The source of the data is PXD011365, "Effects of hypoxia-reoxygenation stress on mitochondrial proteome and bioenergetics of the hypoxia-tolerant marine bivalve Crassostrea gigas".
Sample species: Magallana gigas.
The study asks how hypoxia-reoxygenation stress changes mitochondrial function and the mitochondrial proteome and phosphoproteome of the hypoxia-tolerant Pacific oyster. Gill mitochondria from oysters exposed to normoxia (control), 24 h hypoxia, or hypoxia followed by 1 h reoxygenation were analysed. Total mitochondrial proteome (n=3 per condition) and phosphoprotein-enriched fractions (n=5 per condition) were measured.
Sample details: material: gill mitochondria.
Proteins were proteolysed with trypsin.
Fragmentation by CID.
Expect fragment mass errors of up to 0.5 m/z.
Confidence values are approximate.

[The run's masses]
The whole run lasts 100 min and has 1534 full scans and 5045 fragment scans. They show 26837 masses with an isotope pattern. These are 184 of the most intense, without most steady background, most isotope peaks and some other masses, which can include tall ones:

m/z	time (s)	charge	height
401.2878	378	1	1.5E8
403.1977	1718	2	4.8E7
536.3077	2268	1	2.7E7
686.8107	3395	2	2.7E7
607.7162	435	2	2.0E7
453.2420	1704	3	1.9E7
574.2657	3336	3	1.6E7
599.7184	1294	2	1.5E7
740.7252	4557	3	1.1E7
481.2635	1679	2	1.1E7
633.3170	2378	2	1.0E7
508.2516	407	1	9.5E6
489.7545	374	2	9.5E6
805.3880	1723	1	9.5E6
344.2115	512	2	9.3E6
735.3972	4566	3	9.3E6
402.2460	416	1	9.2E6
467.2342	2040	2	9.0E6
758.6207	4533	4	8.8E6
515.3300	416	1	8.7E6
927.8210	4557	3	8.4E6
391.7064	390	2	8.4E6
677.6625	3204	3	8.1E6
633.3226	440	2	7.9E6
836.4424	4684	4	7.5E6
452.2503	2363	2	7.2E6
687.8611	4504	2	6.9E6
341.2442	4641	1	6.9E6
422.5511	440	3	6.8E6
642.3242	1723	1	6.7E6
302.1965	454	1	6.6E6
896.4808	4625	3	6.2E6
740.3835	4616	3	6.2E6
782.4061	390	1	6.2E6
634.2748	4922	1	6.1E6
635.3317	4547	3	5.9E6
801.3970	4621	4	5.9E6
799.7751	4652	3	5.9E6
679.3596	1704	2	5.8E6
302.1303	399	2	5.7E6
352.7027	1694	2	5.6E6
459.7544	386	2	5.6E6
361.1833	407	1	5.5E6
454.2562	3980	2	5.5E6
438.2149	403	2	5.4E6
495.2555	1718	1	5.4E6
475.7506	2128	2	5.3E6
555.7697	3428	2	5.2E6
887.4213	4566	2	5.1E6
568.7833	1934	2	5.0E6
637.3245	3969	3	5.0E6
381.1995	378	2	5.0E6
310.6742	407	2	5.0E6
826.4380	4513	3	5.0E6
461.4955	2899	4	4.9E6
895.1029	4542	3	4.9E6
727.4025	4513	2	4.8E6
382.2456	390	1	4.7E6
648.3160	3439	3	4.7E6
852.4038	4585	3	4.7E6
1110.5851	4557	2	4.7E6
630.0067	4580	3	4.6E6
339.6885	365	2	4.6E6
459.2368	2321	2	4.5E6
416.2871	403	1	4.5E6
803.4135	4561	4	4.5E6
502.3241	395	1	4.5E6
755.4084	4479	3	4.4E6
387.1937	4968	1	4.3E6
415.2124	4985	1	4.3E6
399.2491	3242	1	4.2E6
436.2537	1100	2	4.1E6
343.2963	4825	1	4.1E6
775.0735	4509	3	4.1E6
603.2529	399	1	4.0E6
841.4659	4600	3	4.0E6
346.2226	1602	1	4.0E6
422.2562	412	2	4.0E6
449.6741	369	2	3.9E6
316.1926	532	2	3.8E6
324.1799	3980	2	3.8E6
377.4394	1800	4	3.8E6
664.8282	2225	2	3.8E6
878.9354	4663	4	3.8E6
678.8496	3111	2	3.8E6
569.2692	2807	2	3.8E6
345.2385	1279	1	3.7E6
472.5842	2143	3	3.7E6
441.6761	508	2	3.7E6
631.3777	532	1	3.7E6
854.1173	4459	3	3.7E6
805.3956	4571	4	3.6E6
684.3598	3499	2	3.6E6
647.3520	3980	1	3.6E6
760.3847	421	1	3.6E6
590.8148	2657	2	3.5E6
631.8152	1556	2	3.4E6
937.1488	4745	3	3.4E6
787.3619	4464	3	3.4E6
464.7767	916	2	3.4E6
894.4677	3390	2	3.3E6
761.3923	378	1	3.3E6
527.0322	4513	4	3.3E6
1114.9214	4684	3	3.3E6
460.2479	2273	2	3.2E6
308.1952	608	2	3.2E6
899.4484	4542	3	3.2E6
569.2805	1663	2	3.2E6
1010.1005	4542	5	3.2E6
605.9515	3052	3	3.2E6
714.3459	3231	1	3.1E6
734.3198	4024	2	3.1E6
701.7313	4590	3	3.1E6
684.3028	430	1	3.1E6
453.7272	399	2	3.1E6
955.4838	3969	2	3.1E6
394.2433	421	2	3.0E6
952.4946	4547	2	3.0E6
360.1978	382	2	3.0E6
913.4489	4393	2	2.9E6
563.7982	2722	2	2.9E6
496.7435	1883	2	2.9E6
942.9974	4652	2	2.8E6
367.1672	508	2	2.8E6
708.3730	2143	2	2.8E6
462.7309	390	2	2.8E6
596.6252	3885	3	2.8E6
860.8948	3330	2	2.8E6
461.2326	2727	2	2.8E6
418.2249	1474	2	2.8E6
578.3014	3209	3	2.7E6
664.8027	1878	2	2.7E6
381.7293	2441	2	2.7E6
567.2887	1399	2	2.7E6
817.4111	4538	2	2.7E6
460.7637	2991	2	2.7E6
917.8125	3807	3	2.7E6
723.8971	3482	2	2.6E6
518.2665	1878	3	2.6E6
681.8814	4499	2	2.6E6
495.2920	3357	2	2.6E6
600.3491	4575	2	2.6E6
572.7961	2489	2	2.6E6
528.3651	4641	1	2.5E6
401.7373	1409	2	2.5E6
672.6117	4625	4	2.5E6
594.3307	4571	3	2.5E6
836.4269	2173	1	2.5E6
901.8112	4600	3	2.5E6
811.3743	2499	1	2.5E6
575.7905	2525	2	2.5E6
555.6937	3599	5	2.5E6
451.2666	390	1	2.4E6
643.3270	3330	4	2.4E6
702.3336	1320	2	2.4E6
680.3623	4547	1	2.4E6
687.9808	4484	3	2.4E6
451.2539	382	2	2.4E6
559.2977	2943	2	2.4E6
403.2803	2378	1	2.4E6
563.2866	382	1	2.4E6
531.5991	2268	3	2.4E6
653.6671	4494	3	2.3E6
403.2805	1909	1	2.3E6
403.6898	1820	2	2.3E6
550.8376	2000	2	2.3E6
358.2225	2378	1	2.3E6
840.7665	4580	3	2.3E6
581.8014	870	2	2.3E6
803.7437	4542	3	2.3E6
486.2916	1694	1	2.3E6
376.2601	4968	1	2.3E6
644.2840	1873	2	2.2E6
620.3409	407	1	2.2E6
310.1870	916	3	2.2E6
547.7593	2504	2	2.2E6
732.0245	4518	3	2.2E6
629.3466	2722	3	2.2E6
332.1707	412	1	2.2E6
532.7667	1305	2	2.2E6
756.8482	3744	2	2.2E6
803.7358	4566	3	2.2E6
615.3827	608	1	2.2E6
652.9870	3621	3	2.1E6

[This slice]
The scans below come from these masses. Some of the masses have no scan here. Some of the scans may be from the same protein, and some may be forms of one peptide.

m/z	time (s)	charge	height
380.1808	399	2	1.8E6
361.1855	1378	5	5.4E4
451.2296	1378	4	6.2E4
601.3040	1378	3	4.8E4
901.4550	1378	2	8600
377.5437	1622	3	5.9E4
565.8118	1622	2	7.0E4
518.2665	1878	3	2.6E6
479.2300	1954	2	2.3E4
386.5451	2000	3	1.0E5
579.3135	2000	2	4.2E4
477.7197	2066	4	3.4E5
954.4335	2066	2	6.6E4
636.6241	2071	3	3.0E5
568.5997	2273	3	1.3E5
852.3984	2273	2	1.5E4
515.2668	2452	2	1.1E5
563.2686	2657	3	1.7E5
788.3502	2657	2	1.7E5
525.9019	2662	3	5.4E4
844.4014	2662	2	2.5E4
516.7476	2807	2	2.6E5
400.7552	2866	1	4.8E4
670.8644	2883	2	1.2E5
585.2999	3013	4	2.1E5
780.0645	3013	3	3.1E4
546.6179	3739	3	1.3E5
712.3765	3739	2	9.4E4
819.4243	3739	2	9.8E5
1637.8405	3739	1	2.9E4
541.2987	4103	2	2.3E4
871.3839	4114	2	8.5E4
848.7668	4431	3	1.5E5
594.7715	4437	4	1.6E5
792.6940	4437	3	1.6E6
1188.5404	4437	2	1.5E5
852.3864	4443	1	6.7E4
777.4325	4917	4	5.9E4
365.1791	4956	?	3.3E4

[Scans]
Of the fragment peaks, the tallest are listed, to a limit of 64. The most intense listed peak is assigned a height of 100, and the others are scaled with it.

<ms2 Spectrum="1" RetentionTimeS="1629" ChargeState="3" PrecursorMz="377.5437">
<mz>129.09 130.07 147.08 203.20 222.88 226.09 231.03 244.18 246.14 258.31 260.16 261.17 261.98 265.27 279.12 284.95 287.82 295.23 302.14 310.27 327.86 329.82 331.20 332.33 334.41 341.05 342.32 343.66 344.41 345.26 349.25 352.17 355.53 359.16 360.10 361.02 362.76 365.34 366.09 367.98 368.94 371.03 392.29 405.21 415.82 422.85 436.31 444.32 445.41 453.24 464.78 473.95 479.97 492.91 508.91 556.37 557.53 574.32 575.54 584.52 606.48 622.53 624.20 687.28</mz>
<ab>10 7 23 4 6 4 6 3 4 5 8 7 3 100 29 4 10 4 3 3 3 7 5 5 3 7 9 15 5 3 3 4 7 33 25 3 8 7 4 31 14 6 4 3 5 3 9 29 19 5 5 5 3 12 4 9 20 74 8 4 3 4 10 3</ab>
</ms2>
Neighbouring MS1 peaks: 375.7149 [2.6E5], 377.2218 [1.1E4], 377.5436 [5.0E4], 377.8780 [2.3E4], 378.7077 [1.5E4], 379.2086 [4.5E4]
Assignment: SREAIENALK (0.99)
Protein: Pulmonary surfactant-associated protein B (CGI_10021835, K1QNB6, Magallana gigas)
Labelled peaks: y1-H2O at 129.09, y1 at 147.08, b2 at 244.18, y2 at 260.16, y5²⁺ at 287.82, y3 at 331.20, b6²⁺ at 343.66, b8²⁺ at 436.31, b4 or y8²⁺ at 444.32, b9²⁺ at 492.91, y5-H2O at 556.37, b5 at 557.53, y5 at 574.32

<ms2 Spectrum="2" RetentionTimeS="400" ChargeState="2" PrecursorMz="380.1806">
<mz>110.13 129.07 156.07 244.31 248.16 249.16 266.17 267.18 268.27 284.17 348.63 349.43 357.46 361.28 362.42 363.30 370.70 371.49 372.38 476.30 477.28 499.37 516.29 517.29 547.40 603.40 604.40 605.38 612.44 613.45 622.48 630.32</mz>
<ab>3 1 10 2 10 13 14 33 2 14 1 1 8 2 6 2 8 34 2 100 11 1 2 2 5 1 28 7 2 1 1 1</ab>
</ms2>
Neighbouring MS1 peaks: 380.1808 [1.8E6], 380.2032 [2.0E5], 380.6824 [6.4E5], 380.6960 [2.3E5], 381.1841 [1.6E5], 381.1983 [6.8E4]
Assignment: (-17.03)-QTAVDDK (0.45)
Protein: Uncharacterized protein (A0A8W8JIW3, Magallana gigas), if the peptide is right
Labelled peaks: y2-H2O at 244.31, b3-H2O at 266.17, b3-NH3 at 267.18, b3 at 284.17, precursor-H2O²⁺ at 371.49, y4 at 476.30, y4 13C at 477.28, y5 at 547.40

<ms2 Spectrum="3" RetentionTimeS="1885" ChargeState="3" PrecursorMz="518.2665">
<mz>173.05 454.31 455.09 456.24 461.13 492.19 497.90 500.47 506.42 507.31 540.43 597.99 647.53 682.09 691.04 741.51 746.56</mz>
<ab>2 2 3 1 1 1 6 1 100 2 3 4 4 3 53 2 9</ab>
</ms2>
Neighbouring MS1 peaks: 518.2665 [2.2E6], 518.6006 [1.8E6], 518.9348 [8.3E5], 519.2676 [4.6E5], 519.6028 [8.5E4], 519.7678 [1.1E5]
Assignment: none found

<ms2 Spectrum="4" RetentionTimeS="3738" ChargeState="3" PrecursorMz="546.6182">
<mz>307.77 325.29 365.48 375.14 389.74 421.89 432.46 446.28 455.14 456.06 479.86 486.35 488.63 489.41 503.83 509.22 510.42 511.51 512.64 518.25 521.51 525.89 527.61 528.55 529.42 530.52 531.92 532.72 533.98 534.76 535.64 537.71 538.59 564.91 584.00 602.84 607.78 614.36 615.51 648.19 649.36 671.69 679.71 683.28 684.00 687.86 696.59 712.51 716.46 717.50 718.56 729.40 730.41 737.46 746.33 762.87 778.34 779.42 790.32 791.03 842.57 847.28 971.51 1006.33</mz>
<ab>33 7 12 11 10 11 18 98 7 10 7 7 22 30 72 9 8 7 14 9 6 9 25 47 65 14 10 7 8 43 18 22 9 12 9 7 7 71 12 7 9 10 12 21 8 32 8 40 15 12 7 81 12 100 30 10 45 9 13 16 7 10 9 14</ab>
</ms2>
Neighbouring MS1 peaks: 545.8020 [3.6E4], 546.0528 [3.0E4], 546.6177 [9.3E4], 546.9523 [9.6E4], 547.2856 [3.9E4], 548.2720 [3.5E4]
Assignment: (+42.01)-ATPNLQEIDPEAAVK (0.90)
Protein: Mitochondrial import inner membrane translocase subunit (A0A8W8HV27, Magallana gigas)
Labelled peaks: y6²⁺ at 307.77, y7²⁺ at 365.48, b7-H2O²⁺ at 389.74, y8²⁺ at 421.89, b8-H2O²⁺ at 446.28, b8²⁺ at 455.14, y9²⁺ at 486.35, b9-H2O²⁺ at 503.83, b9²⁺ at 512.64, y6 at 614.36, y6 13C at 615.51, b6-H2O at 649.36, b13-H2O²⁺ at 687.86, y13²⁺ at 712.51, y7 at 729.40, y7 13C at 730.41, b14-H2O²⁺ at 737.46, b14²⁺ at 746.33, y14²⁺ at 762.87, y8 at 842.57, y9 at 971.51

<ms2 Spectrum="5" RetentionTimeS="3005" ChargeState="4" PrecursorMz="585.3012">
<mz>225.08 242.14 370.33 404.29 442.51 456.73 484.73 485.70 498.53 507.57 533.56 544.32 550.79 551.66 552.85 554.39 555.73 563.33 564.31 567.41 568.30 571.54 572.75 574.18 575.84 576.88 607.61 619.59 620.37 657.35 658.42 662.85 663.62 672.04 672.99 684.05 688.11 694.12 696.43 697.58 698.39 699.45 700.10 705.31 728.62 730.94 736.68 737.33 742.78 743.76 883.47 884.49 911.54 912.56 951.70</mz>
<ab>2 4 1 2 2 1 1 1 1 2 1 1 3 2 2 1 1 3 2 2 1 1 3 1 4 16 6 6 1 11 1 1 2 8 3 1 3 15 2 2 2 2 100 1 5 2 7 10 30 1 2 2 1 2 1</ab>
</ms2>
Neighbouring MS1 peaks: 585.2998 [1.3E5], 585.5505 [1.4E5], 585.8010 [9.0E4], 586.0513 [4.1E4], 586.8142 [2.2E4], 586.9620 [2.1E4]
Assignment: IQQIRDEIELSTSEYEKEK (0.99)
Protein: Heat shock protein 60 (A0A8W8MC43, Magallana gigas)
Labelled peaks: b2 at 242.14, y9²⁺ at 550.79, b9²⁺ at 563.33, y14³⁺ at 567.41, y10²⁺ at 607.61, y16³⁺ at 657.35, y11²⁺ at 672.04, y17-H2O³⁺ or y17-NH3³⁺ at 694.12, y17³⁺ at 700.10, y12²⁺ at 728.62, b6-NH3 at 737.33, y18³⁺ at 742.78

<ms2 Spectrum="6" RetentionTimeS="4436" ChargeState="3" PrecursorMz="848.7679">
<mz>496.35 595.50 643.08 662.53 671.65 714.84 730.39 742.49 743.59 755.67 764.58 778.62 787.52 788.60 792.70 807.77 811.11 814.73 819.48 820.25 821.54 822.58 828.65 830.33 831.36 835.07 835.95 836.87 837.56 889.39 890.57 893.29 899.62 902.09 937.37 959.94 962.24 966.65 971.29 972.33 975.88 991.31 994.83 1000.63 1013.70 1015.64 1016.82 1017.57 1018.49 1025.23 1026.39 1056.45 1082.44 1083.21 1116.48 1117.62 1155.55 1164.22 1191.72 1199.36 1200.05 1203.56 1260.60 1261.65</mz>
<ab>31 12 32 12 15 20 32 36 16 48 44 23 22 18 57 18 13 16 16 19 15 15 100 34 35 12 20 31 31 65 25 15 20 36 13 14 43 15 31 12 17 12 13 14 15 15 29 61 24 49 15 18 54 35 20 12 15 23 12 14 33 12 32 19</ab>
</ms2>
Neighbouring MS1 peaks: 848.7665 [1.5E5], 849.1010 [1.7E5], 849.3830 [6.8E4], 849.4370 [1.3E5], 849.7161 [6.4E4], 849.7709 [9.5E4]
Assignment: LMKELDQIQNAGSVQFFVDYAK (0.99)
Protein: 4-aminobutyrate aminotransferase, mitochondrial (A0A8W8M0I2, Magallana gigas)
Labelled peaks: y4 at 496.35, y5 at 595.50, b11²⁺ at 643.08, b12-H2O²⁺ at 662.53, b12²⁺ at 671.65, b6 at 730.39, y6 at 742.49, y6 13C at 743.59, b14²⁺ at 764.58, y14²⁺ at 787.52, b15²⁺ at 828.65, y7 at 889.39, y7 13C at 890.57, b16²⁺ at 902.09, b17-H2O²⁺ at 966.65, b17²⁺ at 975.88, y8 at 1017.57, y8 13C at 1018.49, b18²⁺ at 1025.23, b19²⁺ at 1082.44, y9 at 1116.48, y9 13C at 1117.62, b20²⁺ at 1164.22, b21²⁺ at 1200.05, y10 at 1203.56, y11 at 1260.60, y11 13C at 1261.65

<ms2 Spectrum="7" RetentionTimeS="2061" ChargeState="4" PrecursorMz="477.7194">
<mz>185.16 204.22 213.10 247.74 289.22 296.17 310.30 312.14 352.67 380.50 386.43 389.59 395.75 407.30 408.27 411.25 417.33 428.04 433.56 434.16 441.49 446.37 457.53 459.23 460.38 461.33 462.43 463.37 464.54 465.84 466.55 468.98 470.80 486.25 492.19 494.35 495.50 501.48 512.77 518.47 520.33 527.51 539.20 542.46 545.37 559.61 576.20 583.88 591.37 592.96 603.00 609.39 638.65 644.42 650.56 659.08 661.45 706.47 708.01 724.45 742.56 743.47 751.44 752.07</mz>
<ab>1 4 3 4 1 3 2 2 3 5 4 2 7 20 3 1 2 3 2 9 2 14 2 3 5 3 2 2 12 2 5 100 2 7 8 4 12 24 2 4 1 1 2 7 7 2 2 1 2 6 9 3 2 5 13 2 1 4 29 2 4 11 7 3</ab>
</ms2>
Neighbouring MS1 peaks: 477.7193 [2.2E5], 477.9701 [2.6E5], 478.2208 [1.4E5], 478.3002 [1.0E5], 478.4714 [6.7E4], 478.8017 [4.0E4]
Assignment: FQEHHLQYTDDSPYK (0.99)
Protein: Mitochondrial import inner membrane translocase subunit (A0A8W8HV27, Magallana gigas)
Labelled peaks: y3 at 407.30, y3 13C at 408.27, b10³⁺ at 434.16, y4 at 494.35, b12³⁺ at 501.48, y5-H2O at 591.37, b9²⁺ at 592.96, y5 at 609.39, b10²⁺ at 650.56, b11²⁺ at 708.01, y6 at 724.45, b12²⁺ at 751.44

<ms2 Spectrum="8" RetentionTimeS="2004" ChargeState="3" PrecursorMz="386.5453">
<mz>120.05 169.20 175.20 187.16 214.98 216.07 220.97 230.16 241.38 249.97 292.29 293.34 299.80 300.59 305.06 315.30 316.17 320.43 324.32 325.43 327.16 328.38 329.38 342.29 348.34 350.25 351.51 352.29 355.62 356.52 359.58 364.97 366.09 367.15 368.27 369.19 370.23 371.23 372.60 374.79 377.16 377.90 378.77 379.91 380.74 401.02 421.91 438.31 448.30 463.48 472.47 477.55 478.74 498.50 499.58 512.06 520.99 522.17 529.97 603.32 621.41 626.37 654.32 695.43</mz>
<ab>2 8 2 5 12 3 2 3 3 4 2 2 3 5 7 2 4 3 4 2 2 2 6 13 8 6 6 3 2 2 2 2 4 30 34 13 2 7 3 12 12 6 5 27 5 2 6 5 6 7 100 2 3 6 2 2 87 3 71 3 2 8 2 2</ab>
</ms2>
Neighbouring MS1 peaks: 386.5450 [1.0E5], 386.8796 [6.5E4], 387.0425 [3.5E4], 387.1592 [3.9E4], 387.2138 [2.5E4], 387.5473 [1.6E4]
Assignment: VDTFSAVYKK (0.99)
Protein: 40S ribosomal protein S7 (A0A8W8L439, Magallana gigas)
Labelled peaks: a2 at 187.16, b2 at 214.98, b3 at 316.17, y6²⁺ at 348.34, y3 at 438.31, y8²⁺ at 472.47, y9-H2O²⁺ at 520.99, y9²⁺ at 529.97, b6 at 621.41, y6 at 695.43

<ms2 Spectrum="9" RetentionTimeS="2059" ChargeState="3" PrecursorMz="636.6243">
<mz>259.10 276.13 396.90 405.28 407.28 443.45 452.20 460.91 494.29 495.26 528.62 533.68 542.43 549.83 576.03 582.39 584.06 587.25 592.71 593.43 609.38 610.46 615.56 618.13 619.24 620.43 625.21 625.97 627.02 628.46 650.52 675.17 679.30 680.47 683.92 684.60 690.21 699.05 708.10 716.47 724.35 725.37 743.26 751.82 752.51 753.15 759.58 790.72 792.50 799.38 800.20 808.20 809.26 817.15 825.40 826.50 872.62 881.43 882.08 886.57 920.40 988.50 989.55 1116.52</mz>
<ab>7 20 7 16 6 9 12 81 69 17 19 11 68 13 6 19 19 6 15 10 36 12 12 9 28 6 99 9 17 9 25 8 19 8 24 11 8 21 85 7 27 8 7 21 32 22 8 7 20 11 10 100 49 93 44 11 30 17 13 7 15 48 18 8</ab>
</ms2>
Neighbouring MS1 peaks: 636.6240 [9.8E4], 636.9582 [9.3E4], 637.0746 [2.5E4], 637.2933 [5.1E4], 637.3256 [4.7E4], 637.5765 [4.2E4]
Same neutral mass as scan 7, in a different charge state and at about the same time. Recurring here: that scan's b9²⁺, b10²⁺, b11²⁺, y3, y4, y5 and y6.
Assignment: FQEHHLQYTDDSPYK (0.99)
Protein: Mitochondrial import inner membrane translocase subunit (A0A8W8HV27, Magallana gigas)
Labelled peaks: b2-NH3 at 259.10, b2 at 276.13, b6²⁺ at 396.90, b3 at 405.28, y3 at 407.28, b7²⁺ at 460.91, y4 at 494.29, y4 13C at 495.26, b8²⁺ at 542.43, y9-H2O²⁺ at 549.83, b9-H2O²⁺ at 584.06, b9²⁺ at 592.71, y5 at 609.38, y5 13C at 610.46, y10²⁺ at 615.56, b10²⁺ at 650.52, b5 at 679.30, b5 13C at 680.47, y11²⁺ at 683.92, b11-H2O²⁺ at 699.05, b11²⁺ at 708.10, y6 at 724.35, y6 13C at 725.37, y12²⁺ at 752.51, b6 at 792.50, y13²⁺ at 817.15, y7 at 825.40, y7 13C at 826.50, b7 at 920.40, y8 at 988.50, y8 13C at 989.55, y9 at 1116.52

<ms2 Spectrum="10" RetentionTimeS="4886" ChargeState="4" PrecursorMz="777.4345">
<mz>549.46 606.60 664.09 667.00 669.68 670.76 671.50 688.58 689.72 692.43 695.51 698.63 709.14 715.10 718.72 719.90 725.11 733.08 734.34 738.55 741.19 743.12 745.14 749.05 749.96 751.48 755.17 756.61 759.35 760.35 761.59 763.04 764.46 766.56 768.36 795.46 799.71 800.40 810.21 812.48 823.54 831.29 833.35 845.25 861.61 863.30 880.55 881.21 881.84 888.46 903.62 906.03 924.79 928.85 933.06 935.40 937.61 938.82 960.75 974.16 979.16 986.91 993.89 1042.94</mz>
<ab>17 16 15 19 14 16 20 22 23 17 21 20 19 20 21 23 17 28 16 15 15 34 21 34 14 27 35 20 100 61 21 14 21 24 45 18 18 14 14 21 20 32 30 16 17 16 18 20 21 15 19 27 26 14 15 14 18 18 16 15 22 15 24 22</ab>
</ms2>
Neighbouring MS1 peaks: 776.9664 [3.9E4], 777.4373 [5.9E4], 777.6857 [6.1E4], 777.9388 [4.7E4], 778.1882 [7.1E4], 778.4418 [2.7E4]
Assignment: no reliable match

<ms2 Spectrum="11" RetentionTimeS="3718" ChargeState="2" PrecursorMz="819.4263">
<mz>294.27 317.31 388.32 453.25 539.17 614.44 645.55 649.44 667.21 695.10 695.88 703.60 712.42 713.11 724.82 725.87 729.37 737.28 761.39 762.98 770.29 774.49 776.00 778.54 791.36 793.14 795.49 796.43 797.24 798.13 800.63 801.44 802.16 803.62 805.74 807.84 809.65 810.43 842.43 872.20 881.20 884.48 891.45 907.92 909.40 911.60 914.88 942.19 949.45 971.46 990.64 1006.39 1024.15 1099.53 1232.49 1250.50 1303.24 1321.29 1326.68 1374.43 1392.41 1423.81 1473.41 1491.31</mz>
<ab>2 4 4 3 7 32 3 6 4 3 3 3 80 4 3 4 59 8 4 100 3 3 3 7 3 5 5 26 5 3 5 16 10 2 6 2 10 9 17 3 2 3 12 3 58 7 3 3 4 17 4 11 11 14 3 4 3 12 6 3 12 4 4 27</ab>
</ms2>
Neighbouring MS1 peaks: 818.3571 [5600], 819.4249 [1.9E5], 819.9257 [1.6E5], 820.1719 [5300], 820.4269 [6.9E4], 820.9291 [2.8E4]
The same neutral mass as scan 4, at another charge and at about the same time. Shared peaks include scan 4's y6, y7, y8, y9, y13²⁺ and y14²⁺.
Assignment: (+42.01)-ATPNLQEIDPEAAVK (0.99)
Protein: Mitochondrial import inner membrane translocase subunit (A0A8W8HV27, Magallana gigas)
Labelled peaks: b3-H2O at 294.27, y3 at 317.31, y4 at 388.32, b5 at 539.17, y6 at 614.44, b6-H2O at 649.44, b6 at 667.21, y13²⁺ at 712.42, y7 at 729.37, y14²⁺ at 762.98, b7 at 796.43, b7 13C at 797.24, y8 at 842.43, b8-H2O at 891.45, b8 at 909.40, y9 at 971.46, b9-H2O at 1006.39, y10 at 1099.53, b11-H2O at 1232.49, b11 at 1250.50, b12 at 1321.29, y12 at 1326.68, b13 at 1392.41, y13 at 1423.81

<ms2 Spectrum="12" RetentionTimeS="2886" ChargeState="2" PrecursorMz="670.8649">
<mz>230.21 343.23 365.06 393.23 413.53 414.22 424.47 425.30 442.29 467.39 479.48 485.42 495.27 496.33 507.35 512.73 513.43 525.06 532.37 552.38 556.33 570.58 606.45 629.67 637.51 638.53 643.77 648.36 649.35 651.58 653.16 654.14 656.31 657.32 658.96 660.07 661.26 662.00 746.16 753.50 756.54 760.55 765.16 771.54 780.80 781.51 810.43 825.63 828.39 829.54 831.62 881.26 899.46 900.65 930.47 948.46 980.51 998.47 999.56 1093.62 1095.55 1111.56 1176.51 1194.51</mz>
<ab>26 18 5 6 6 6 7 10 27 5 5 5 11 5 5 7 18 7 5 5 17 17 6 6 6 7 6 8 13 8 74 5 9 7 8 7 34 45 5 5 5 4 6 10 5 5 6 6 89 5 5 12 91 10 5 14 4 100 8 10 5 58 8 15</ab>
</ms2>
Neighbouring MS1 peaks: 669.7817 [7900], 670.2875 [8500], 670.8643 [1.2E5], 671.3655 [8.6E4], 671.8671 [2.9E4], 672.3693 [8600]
Assignment: TQIVAGTNYFVK (0.99)
Protein: Cystatin-B (CGI_10013261, K1PZP9, Magallana gigas)
Labelled peaks: b2 at 230.21, b3 at 343.23, y3 at 393.23, a4 at 414.22, b4-H2O at 424.47, b4-NH3 at 425.30, b4 at 442.29, a5 at 485.42, b5-H2O at 495.27, b5 at 513.43, b6-H2O at 552.38, y4 at 556.33, b6 at 570.58, precursor-H2O²⁺ at 662.00, y6-H2O at 753.50, y6 at 771.54, y7-H2O at 810.43, y7 at 828.39, y7 13C at 829.54, y8 at 899.46, y8 13C at 900.65, b9-H2O at 930.47, b9 at 948.46, y9-H2O at 980.51, y9 at 998.47, y9 13C at 999.56, y10-H2O at 1093.62, b10 at 1095.55, y10 at 1111.56, b11-H2O at 1176.51, b11 at 1194.51

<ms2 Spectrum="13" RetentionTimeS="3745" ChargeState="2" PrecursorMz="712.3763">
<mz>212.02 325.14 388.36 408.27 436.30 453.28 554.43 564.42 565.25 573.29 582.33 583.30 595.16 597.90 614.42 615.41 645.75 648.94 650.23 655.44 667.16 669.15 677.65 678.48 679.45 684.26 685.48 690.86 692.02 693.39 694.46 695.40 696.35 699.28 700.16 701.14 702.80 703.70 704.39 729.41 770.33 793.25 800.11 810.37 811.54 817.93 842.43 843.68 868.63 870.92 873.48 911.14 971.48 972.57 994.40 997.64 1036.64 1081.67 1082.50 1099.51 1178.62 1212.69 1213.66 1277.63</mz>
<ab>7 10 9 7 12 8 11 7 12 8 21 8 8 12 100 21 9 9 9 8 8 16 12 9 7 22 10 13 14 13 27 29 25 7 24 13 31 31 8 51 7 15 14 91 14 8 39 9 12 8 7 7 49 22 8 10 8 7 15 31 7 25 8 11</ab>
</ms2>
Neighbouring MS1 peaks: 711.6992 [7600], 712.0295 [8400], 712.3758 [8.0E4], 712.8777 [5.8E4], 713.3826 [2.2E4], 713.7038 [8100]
Relative to scan 4, the neutral mass is about 214.09 Da lighter. The two peak together, so the shorter may have broken off the longer in the ion source. The peaks in common include scan 4's y6, y7, y8 and y9.
Assignment: PNLQEIDPEAAVK (0.99)
Protein: Mitochondrial import inner membrane translocase subunit (A0A8W8HV27, Magallana gigas)
Labelled peaks: b2 at 212.02, b3 at 325.14, y4 at 388.36, b4-NH3 at 436.30, b4 at 453.28, b5-H2O at 564.42, b5-NH3 at 565.25, b5 at 582.33, b5 13C at 583.30, y6 at 614.42, y6 13C at 615.41, b6 at 695.40, precursor-H2O²⁺ at 703.70, y7 at 729.41, b7 at 810.37, b7 13C at 811.54, y8 at 842.43, y9 at 971.48, y9 13C at 972.57, b9 at 1036.64, y10-H2O at 1081.67, y10 at 1099.51, b11 at 1178.62, y11 at 1212.69, y11 13C at 1213.66, b12 at 1277.63

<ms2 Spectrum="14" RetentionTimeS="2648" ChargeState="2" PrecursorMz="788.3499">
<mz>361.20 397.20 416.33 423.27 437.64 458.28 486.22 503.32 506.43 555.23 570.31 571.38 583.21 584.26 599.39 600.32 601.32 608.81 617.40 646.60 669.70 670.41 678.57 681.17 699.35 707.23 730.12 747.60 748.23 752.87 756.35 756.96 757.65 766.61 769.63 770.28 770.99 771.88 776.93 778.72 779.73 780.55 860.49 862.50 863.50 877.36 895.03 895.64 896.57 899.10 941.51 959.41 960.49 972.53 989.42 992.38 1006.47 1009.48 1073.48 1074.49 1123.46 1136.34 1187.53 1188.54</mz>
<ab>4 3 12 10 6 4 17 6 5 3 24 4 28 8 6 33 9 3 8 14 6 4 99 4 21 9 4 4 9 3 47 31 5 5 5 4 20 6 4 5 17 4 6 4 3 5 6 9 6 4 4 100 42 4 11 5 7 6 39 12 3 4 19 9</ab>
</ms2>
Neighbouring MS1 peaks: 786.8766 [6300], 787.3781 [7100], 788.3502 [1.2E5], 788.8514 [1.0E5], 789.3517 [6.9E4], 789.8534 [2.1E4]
Assignment: YGPANNPYEFTM(+15.99)R (0.99)
Protein: Uncharacterized protein (A0A8W8N0B3, Magallana gigas)
Labelled peaks: a4 at 361.20, y3 at 423.27, b5-NH3 at 486.22, b5 at 503.32, y4 at 570.31, y4 13C at 571.38, b6-H2O at 599.39, b6-NH3 at 600.32, b6-NH3 13C at 601.32, b6 at 617.40, y11²⁺ at 678.57, y5 at 699.35, b8-NH3 at 860.49, y6 at 862.50, b8 at 877.36, y7-H2O at 941.51, y7 at 959.41, y7 13C at 960.49, b9-NH3 at 989.42, b9 at 1006.47, y8 at 1073.48, y8 13C at 1074.49, y9 at 1187.53, y9 13C at 1188.54

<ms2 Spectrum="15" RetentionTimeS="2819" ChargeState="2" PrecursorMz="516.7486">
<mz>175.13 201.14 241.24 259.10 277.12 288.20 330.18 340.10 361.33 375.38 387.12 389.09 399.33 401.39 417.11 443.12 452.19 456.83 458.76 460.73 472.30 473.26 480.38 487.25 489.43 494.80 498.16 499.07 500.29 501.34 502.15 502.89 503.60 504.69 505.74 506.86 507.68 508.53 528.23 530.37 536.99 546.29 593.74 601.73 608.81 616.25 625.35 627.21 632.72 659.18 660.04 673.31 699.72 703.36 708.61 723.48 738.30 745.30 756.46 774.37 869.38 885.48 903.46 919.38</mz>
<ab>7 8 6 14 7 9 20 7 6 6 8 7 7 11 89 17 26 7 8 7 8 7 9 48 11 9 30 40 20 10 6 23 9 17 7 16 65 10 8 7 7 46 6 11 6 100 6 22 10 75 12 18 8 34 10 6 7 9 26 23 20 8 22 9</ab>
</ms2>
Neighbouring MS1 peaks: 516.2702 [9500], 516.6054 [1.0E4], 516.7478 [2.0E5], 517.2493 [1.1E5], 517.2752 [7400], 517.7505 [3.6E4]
Assignment: EEVEEELR (0.80)
Protein: CHHC U11-48K-type domain-containing protein (A0A8W8MWV5, Magallana gigas), if the peptide is right
Labelled peaks: y1 at 175.13, b2 at 259.10, y2 at 288.20, a3 at 330.18, b3-H2O at 340.10, y3-H2O at 399.33, y3 at 417.11, y7²⁺ at 452.19, b4 at 487.25, precursor-H2O²⁺ at 507.68, y4 at 546.29, b5 at 616.25, b6 at 745.30, y6 at 774.37, y7 at 903.46

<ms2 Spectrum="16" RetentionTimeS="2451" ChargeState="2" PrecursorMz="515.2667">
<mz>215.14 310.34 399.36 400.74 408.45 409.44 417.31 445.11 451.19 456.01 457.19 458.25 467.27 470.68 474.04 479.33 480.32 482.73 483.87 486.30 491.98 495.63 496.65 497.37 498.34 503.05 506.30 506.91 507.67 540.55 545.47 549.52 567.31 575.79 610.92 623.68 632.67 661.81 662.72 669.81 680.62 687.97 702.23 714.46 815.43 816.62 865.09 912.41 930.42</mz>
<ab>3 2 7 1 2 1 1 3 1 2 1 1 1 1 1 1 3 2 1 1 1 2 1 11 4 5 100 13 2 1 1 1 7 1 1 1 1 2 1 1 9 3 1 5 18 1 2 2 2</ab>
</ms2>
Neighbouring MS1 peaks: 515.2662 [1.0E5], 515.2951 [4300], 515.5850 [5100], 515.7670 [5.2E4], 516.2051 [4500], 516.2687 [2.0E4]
Assignment: VDTFSAVYK (0.99)
Protein: 40S ribosomal protein S7 (A0A8W8L439, Magallana gigas)
Labelled peaks: b2 at 215.14, y7-H2O²⁺ at 399.36, b4-H2O at 445.11, y4 at 480.32, precursor-H2O²⁺ at 506.30, y5 at 567.31, y6 at 714.46, y7 at 815.43, y7 13C at 816.62, y8 at 930.42

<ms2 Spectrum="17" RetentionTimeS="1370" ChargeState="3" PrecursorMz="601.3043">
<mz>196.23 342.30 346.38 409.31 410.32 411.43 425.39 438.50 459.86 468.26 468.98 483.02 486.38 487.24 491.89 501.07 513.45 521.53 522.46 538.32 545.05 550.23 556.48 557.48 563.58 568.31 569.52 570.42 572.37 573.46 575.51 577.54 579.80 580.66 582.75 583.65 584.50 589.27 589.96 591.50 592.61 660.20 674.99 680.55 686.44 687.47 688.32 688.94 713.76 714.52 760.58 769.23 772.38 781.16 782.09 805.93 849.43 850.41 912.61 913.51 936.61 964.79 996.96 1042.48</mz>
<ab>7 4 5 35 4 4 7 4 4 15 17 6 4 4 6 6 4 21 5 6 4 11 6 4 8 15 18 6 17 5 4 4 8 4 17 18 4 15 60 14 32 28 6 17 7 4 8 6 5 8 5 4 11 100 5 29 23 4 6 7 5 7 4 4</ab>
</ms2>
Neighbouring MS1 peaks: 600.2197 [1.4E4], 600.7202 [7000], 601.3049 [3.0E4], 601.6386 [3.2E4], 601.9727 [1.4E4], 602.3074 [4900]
Assignment: QIGGKPKEDYNYPHR (0.98)
Protein: Uncharacterized protein yfeX (CGI_10018053, K1RBF6, Magallana gigas)
Labelled peaks: y3 at 409.31, y3 13C at 410.32, b9-H2O²⁺ at 468.26, b10-H2O²⁺ or b10-NH3²⁺ at 550.23, y4 at 572.37, y4 13C at 573.46, y10²⁺ at 660.20, y5 at 686.44, y5 13C at 687.47, y13²⁺ at 781.16, y6 at 849.43, y6 13C at 850.41

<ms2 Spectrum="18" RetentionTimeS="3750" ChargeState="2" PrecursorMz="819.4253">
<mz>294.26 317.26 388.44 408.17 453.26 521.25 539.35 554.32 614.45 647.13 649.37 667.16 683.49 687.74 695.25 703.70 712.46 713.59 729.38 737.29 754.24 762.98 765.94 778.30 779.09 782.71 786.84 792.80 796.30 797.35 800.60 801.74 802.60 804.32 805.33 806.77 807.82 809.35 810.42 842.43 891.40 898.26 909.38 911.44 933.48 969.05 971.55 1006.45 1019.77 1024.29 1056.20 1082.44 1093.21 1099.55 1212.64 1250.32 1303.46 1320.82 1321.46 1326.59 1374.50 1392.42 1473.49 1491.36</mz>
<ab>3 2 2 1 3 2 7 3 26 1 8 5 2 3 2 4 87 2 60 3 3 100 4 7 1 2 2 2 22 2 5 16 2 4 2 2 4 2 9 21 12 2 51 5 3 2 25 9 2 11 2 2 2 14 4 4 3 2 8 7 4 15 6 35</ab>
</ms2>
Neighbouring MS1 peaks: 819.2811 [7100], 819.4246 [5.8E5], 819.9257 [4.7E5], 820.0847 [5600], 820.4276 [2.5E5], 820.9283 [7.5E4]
Same precursor as scan 11. The peaks in common include scan 11's y6, y7, y8, y9, y10, y12, y13²⁺ and y14²⁺.
Assignment: (+42.01)-ATPNLQEIDPEAAVK (0.99)
Protein: Mitochondrial import inner membrane translocase subunit (A0A8W8HV27, Magallana gigas)
Labelled peaks: b3-H2O at 294.26, b5 at 539.35, y6 at 614.45, b6-H2O at 649.37, b6 at 667.16, y13²⁺ at 712.46, y7 at 729.38, y14²⁺ at 762.98, b7-H2O at 778.30, b7 at 796.30, b7 13C at 797.35, precursor-H2O²⁺ at 810.42, y8 at 842.43, b8-H2O at 891.40, b8 at 909.38, y9 at 971.55, b9-H2O at 1006.45, b9 at 1024.29, y10 at 1099.55, y11 at 1212.64, b11 at 1250.32, b12-H2O at 1303.46, b12 at 1321.46, y12 at 1326.59, b13-H2O at 1374.50, b13 at 1392.42, b14-H2O at 1473.49, b14 at 1491.36

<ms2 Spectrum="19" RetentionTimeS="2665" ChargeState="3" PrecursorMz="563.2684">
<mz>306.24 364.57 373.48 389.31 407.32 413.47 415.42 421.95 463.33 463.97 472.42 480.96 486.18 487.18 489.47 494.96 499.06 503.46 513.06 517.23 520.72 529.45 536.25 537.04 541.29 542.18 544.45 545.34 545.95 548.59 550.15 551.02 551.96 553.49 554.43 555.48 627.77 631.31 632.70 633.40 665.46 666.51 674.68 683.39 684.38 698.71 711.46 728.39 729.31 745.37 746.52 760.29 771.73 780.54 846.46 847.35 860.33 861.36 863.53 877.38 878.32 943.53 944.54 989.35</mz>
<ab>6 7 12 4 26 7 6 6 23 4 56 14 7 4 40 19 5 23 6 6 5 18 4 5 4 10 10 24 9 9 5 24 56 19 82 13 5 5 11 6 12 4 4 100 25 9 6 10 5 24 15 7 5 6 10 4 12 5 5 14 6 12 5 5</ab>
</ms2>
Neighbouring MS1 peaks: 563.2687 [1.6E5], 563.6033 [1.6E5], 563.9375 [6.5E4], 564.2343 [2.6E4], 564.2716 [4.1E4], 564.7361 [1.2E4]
Assignment: KYGPANNPYEFTMR (0.99)
Protein: Uncharacterized protein (A0A8W8N0B3, Magallana gigas)
Labelled peaks: y2 at 306.24, b7²⁺ at 373.48, y3-H2O at 389.31, y3 at 407.32, b8²⁺ at 421.95, y7-H2O²⁺ at 463.33, y7²⁺ at 472.42, b9²⁺ at 503.46, y8²⁺ at 529.45, y4 at 554.43, y4 13C at 555.48, b6 at 631.31, y5-H2O at 665.46, y5-H2O 13C at 666.51, y5 at 683.39, y5 13C at 684.38, b7-NH3 at 728.39, b7-NH3 13C at 729.31, b7 at 745.37, y13²⁺ at 780.54, y6 at 846.46, y6 13C at 847.35, y7 at 943.53, y7 13C at 944.54

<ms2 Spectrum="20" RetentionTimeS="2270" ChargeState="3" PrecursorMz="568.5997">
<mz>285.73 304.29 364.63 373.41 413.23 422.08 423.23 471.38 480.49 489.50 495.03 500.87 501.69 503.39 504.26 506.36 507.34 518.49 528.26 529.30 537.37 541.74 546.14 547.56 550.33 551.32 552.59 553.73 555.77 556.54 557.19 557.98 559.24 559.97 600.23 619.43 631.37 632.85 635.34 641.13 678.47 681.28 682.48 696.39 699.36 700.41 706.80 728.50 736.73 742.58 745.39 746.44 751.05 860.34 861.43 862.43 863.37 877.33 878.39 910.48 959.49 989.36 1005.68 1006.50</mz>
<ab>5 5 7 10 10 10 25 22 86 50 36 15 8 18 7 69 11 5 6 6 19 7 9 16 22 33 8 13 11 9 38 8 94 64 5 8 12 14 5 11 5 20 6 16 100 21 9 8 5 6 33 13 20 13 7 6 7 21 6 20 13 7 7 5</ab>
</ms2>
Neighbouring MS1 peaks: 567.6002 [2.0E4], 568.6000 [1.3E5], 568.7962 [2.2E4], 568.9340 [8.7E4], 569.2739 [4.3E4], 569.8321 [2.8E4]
Against scan 19, this peptide measures about 15.99 Da heavier. Shared peaks include scan 19's b6, b7, b7²⁺, b8²⁺ and b9²⁺. Shifted by that mass, divided by the ion's charge: that scan's y3 to 423.23, y5 to 699.36, y7 to 959.49, y7²⁺ to 480.49, y8²⁺ to 537.37.
Assignment: KYGPANNPYEFTM(+15.99)R (0.99)
Protein: Uncharacterized protein (A0A8W8N0B3, Magallana gigas)
Labelled peaks: y4²⁺ at 285.73, b7²⁺ at 373.41, b8²⁺ at 422.08, y3 at 423.23, y7²⁺ at 480.49, b9²⁺ at 503.39, y8²⁺ at 537.37, b6 at 631.37, y11²⁺ at 678.47, y5-H2O at 681.28, y5 at 699.36, y5 13C at 700.41, y12²⁺ at 706.80, b7 at 745.39, b7 13C at 746.44, y7 at 959.49, b9 at 1005.68, b9 13C at 1006.50

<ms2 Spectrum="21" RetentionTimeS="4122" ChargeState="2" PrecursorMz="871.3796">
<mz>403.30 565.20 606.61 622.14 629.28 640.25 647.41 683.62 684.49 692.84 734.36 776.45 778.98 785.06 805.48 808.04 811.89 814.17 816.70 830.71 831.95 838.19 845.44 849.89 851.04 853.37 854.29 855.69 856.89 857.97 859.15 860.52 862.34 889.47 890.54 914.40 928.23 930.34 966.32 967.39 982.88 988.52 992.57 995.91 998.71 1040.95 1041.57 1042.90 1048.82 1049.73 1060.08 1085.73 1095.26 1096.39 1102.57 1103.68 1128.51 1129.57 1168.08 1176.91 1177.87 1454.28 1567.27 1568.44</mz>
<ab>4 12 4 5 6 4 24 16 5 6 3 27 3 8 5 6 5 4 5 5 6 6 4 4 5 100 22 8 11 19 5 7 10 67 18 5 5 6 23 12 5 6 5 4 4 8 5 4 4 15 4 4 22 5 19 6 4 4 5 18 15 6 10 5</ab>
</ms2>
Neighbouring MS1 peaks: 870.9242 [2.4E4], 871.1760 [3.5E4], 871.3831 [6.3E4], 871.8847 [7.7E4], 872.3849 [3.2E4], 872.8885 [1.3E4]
Assignment: no reliable match

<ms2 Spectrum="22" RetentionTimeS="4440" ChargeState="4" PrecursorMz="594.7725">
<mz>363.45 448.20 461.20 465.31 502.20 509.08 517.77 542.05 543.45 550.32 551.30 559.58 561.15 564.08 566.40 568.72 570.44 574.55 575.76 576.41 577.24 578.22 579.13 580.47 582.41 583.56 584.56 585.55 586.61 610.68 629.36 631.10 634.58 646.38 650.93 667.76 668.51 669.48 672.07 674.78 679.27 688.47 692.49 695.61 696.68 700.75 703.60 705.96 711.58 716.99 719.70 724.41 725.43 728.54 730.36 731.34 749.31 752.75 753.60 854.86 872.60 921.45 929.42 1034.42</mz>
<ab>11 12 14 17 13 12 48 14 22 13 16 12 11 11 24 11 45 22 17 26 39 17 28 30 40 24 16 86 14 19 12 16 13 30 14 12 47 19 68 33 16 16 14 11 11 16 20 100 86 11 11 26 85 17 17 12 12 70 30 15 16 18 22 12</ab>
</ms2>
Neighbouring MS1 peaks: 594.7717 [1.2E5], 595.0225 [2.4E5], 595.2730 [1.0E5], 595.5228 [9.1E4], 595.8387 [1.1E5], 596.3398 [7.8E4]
Assignment: M(+15.99)RDEEDEIWAGVGFGPNFYK (0.90)
Protein: Uncharacterized protein yfeX (CGI_10018053, K1RBF6, Magallana gigas)
Labelled peaks: b7²⁺ at 461.20, b8²⁺ at 517.77, y10²⁺ at 543.45, y11²⁺ at 579.13, b10²⁺ at 646.38, y5 at 668.51, y5 13C at 669.48, y12²⁺ at 672.07, b11²⁺ at 674.78, b12²⁺ at 724.41, y6 at 725.43, y13²⁺ at 728.54, b13²⁺ at 752.75, b15²⁺ at 854.86, y7 at 872.60, b7 at 921.45, y8 at 929.42, b8 at 1034.42

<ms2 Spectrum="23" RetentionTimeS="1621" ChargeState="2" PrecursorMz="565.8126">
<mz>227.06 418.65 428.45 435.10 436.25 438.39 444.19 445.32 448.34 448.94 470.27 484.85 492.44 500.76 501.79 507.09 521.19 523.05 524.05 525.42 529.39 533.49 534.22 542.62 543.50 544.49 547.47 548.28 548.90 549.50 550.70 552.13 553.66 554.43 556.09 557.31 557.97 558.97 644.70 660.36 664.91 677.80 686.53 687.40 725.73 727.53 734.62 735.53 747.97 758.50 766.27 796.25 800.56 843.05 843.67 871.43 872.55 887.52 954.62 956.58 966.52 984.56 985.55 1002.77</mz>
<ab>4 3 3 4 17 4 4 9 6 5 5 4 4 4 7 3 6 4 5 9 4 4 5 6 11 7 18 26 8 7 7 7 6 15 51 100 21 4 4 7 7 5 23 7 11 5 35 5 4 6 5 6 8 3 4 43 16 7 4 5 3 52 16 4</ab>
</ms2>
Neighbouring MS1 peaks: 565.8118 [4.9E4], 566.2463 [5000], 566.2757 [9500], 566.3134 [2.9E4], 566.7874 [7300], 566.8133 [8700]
Assignment: SREAIENALK (0.99)
Protein: Pulmonary surfactant-associated protein B (CGI_10021835, K1QNB6, Magallana gigas)
Labelled peaks: b2-NH3 at 227.06, b8²⁺ at 436.25, y4 at 445.32, a5 at 529.39, b6 at 686.53, y7 at 758.50, b7 at 800.56, b8 at 871.43, b8 13C at 872.55, y8 at 887.52, a9 at 956.58, b9-H2O at 966.52, b9 at 984.56, b9 13C at 985.55

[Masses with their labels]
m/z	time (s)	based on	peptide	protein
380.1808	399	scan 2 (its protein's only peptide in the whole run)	(-17.03)-QTAVDDK (only a guess)	Uncharacterized protein (A0A8W8JIW3), if the peptide is right (rests on one peptide)
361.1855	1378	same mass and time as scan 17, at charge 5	QIGGKPKEDYNYPHR	Uncharacterized protein yfeX (K1RBF6)
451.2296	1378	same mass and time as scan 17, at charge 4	QIGGKPKEDYNYPHR	Uncharacterized protein yfeX (K1RBF6)
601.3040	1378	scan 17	QIGGKPKEDYNYPHR	Uncharacterized protein yfeX (K1RBF6)
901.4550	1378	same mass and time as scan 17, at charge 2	QIGGKPKEDYNYPHR	Uncharacterized protein yfeX (K1RBF6)
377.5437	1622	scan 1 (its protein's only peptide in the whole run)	SREAIENALK	Pulmonary surfactant-associated protein B (K1QNB6) (rests on one peptide)
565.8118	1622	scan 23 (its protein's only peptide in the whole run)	SREAIENALK	Pulmonary surfactant-associated protein B (K1QNB6) (rests on one peptide)
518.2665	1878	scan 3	no label	-
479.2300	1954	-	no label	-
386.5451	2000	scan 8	VDTFSAVYKK	40S ribosomal protein S7 (A0A8W8L439)
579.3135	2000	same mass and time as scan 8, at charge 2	VDTFSAVYKK	40S ribosomal protein S7 (A0A8W8L439)
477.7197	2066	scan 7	FQEHHLQYTDDSPYK	Mitochondrial import inner membrane translocase subunit (A0A8W8HV27)
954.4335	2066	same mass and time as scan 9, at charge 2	FQEHHLQYTDDSPYK	Mitochondrial import inner membrane translocase subunit (A0A8W8HV27)
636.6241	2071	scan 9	FQEHHLQYTDDSPYK	Mitochondrial import inner membrane translocase subunit (A0A8W8HV27)
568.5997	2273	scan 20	KYGPANNPYEFTM(+15.99)R	Uncharacterized protein (A0A8W8N0B3)
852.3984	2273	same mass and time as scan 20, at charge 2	KYGPANNPYEFTM(+15.99)R	Uncharacterized protein (A0A8W8N0B3)
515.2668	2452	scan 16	VDTFSAVYK	40S ribosomal protein S7 (A0A8W8L439)
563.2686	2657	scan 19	KYGPANNPYEFTMR	Uncharacterized protein (A0A8W8N0B3)
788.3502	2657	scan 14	YGPANNPYEFTM(+15.99)R	Uncharacterized protein (A0A8W8N0B3)
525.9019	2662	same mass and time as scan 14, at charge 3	YGPANNPYEFTM(+15.99)R	Uncharacterized protein (A0A8W8N0B3)
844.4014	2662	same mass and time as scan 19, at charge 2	KYGPANNPYEFTMR	Uncharacterized protein (A0A8W8N0B3)
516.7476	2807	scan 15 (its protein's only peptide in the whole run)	EEVEEELR (uncertain)	CHHC U11-48K-type domain-containing protein (A0A8W8MWV5), if the peptide is right (rests on one peptide)
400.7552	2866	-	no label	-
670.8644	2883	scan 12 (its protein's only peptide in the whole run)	TQIVAGTNYFVK	Cystatin-B (K1PZP9) (rests on one peptide)
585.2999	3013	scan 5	IQQIRDEIELSTSEYEKEK	Heat shock protein 60 (A0A8W8MC43)
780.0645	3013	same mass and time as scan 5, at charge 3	IQQIRDEIELSTSEYEKEK	Heat shock protein 60 (A0A8W8MC43)
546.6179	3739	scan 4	(+42.01)-ATPNLQEIDPEAAVK	Mitochondrial import inner membrane translocase subunit (A0A8W8HV27)
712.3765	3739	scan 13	PNLQEIDPEAAVK	Mitochondrial import inner membrane translocase subunit (A0A8W8HV27)
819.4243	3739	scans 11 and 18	(+42.01)-ATPNLQEIDPEAAVK	Mitochondrial import inner membrane translocase subunit (A0A8W8HV27)
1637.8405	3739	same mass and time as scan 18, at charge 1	(+42.01)-ATPNLQEIDPEAAVK	Mitochondrial import inner membrane translocase subunit (A0A8W8HV27)
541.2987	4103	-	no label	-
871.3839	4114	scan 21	no label	-
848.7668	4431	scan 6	LMKELDQIQNAGSVQFFVDYAK	4-aminobutyrate aminotransferase, mitochondrial (A0A8W8M0I2)
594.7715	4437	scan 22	M(+15.99)RDEEDEIWAGVGFGPNFYK	Uncharacterized protein yfeX (K1RBF6)
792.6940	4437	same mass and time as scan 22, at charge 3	M(+15.99)RDEEDEIWAGVGFGPNFYK	Uncharacterized protein yfeX (K1RBF6)
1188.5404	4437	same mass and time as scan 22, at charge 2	M(+15.99)RDEEDEIWAGVGFGPNFYK	Uncharacterized protein yfeX (K1RBF6)
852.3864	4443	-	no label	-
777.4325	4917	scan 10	no label	-
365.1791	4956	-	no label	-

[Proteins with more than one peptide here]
- Scans 4, 7, 9, 11, 13 and 18: 3 peptides of Mitochondrial import inner membrane translocase subunit (A0A8W8HV27, Magallana gigas). These scans cover residues 2-16 and 71-85 of its 91 residues.
- Scans 8 and 16: 2 peptides of 40S ribosomal protein S7 (A0A8W8L439, Magallana gigas). These scans cover residues 216-225 of its 240 residues.
- Scans 14, 19 and 20: 2 peptides of Uncharacterized protein (A0A8W8N0B3, Magallana gigas). These scans cover residues 10-23 of its 101 residues.
- Scans 17 and 22: 2 peptides of Uncharacterized protein yfeX (CGI_10018053, K1RBF6, Magallana gigas). These scans cover residues 68-102 of its 354 residues.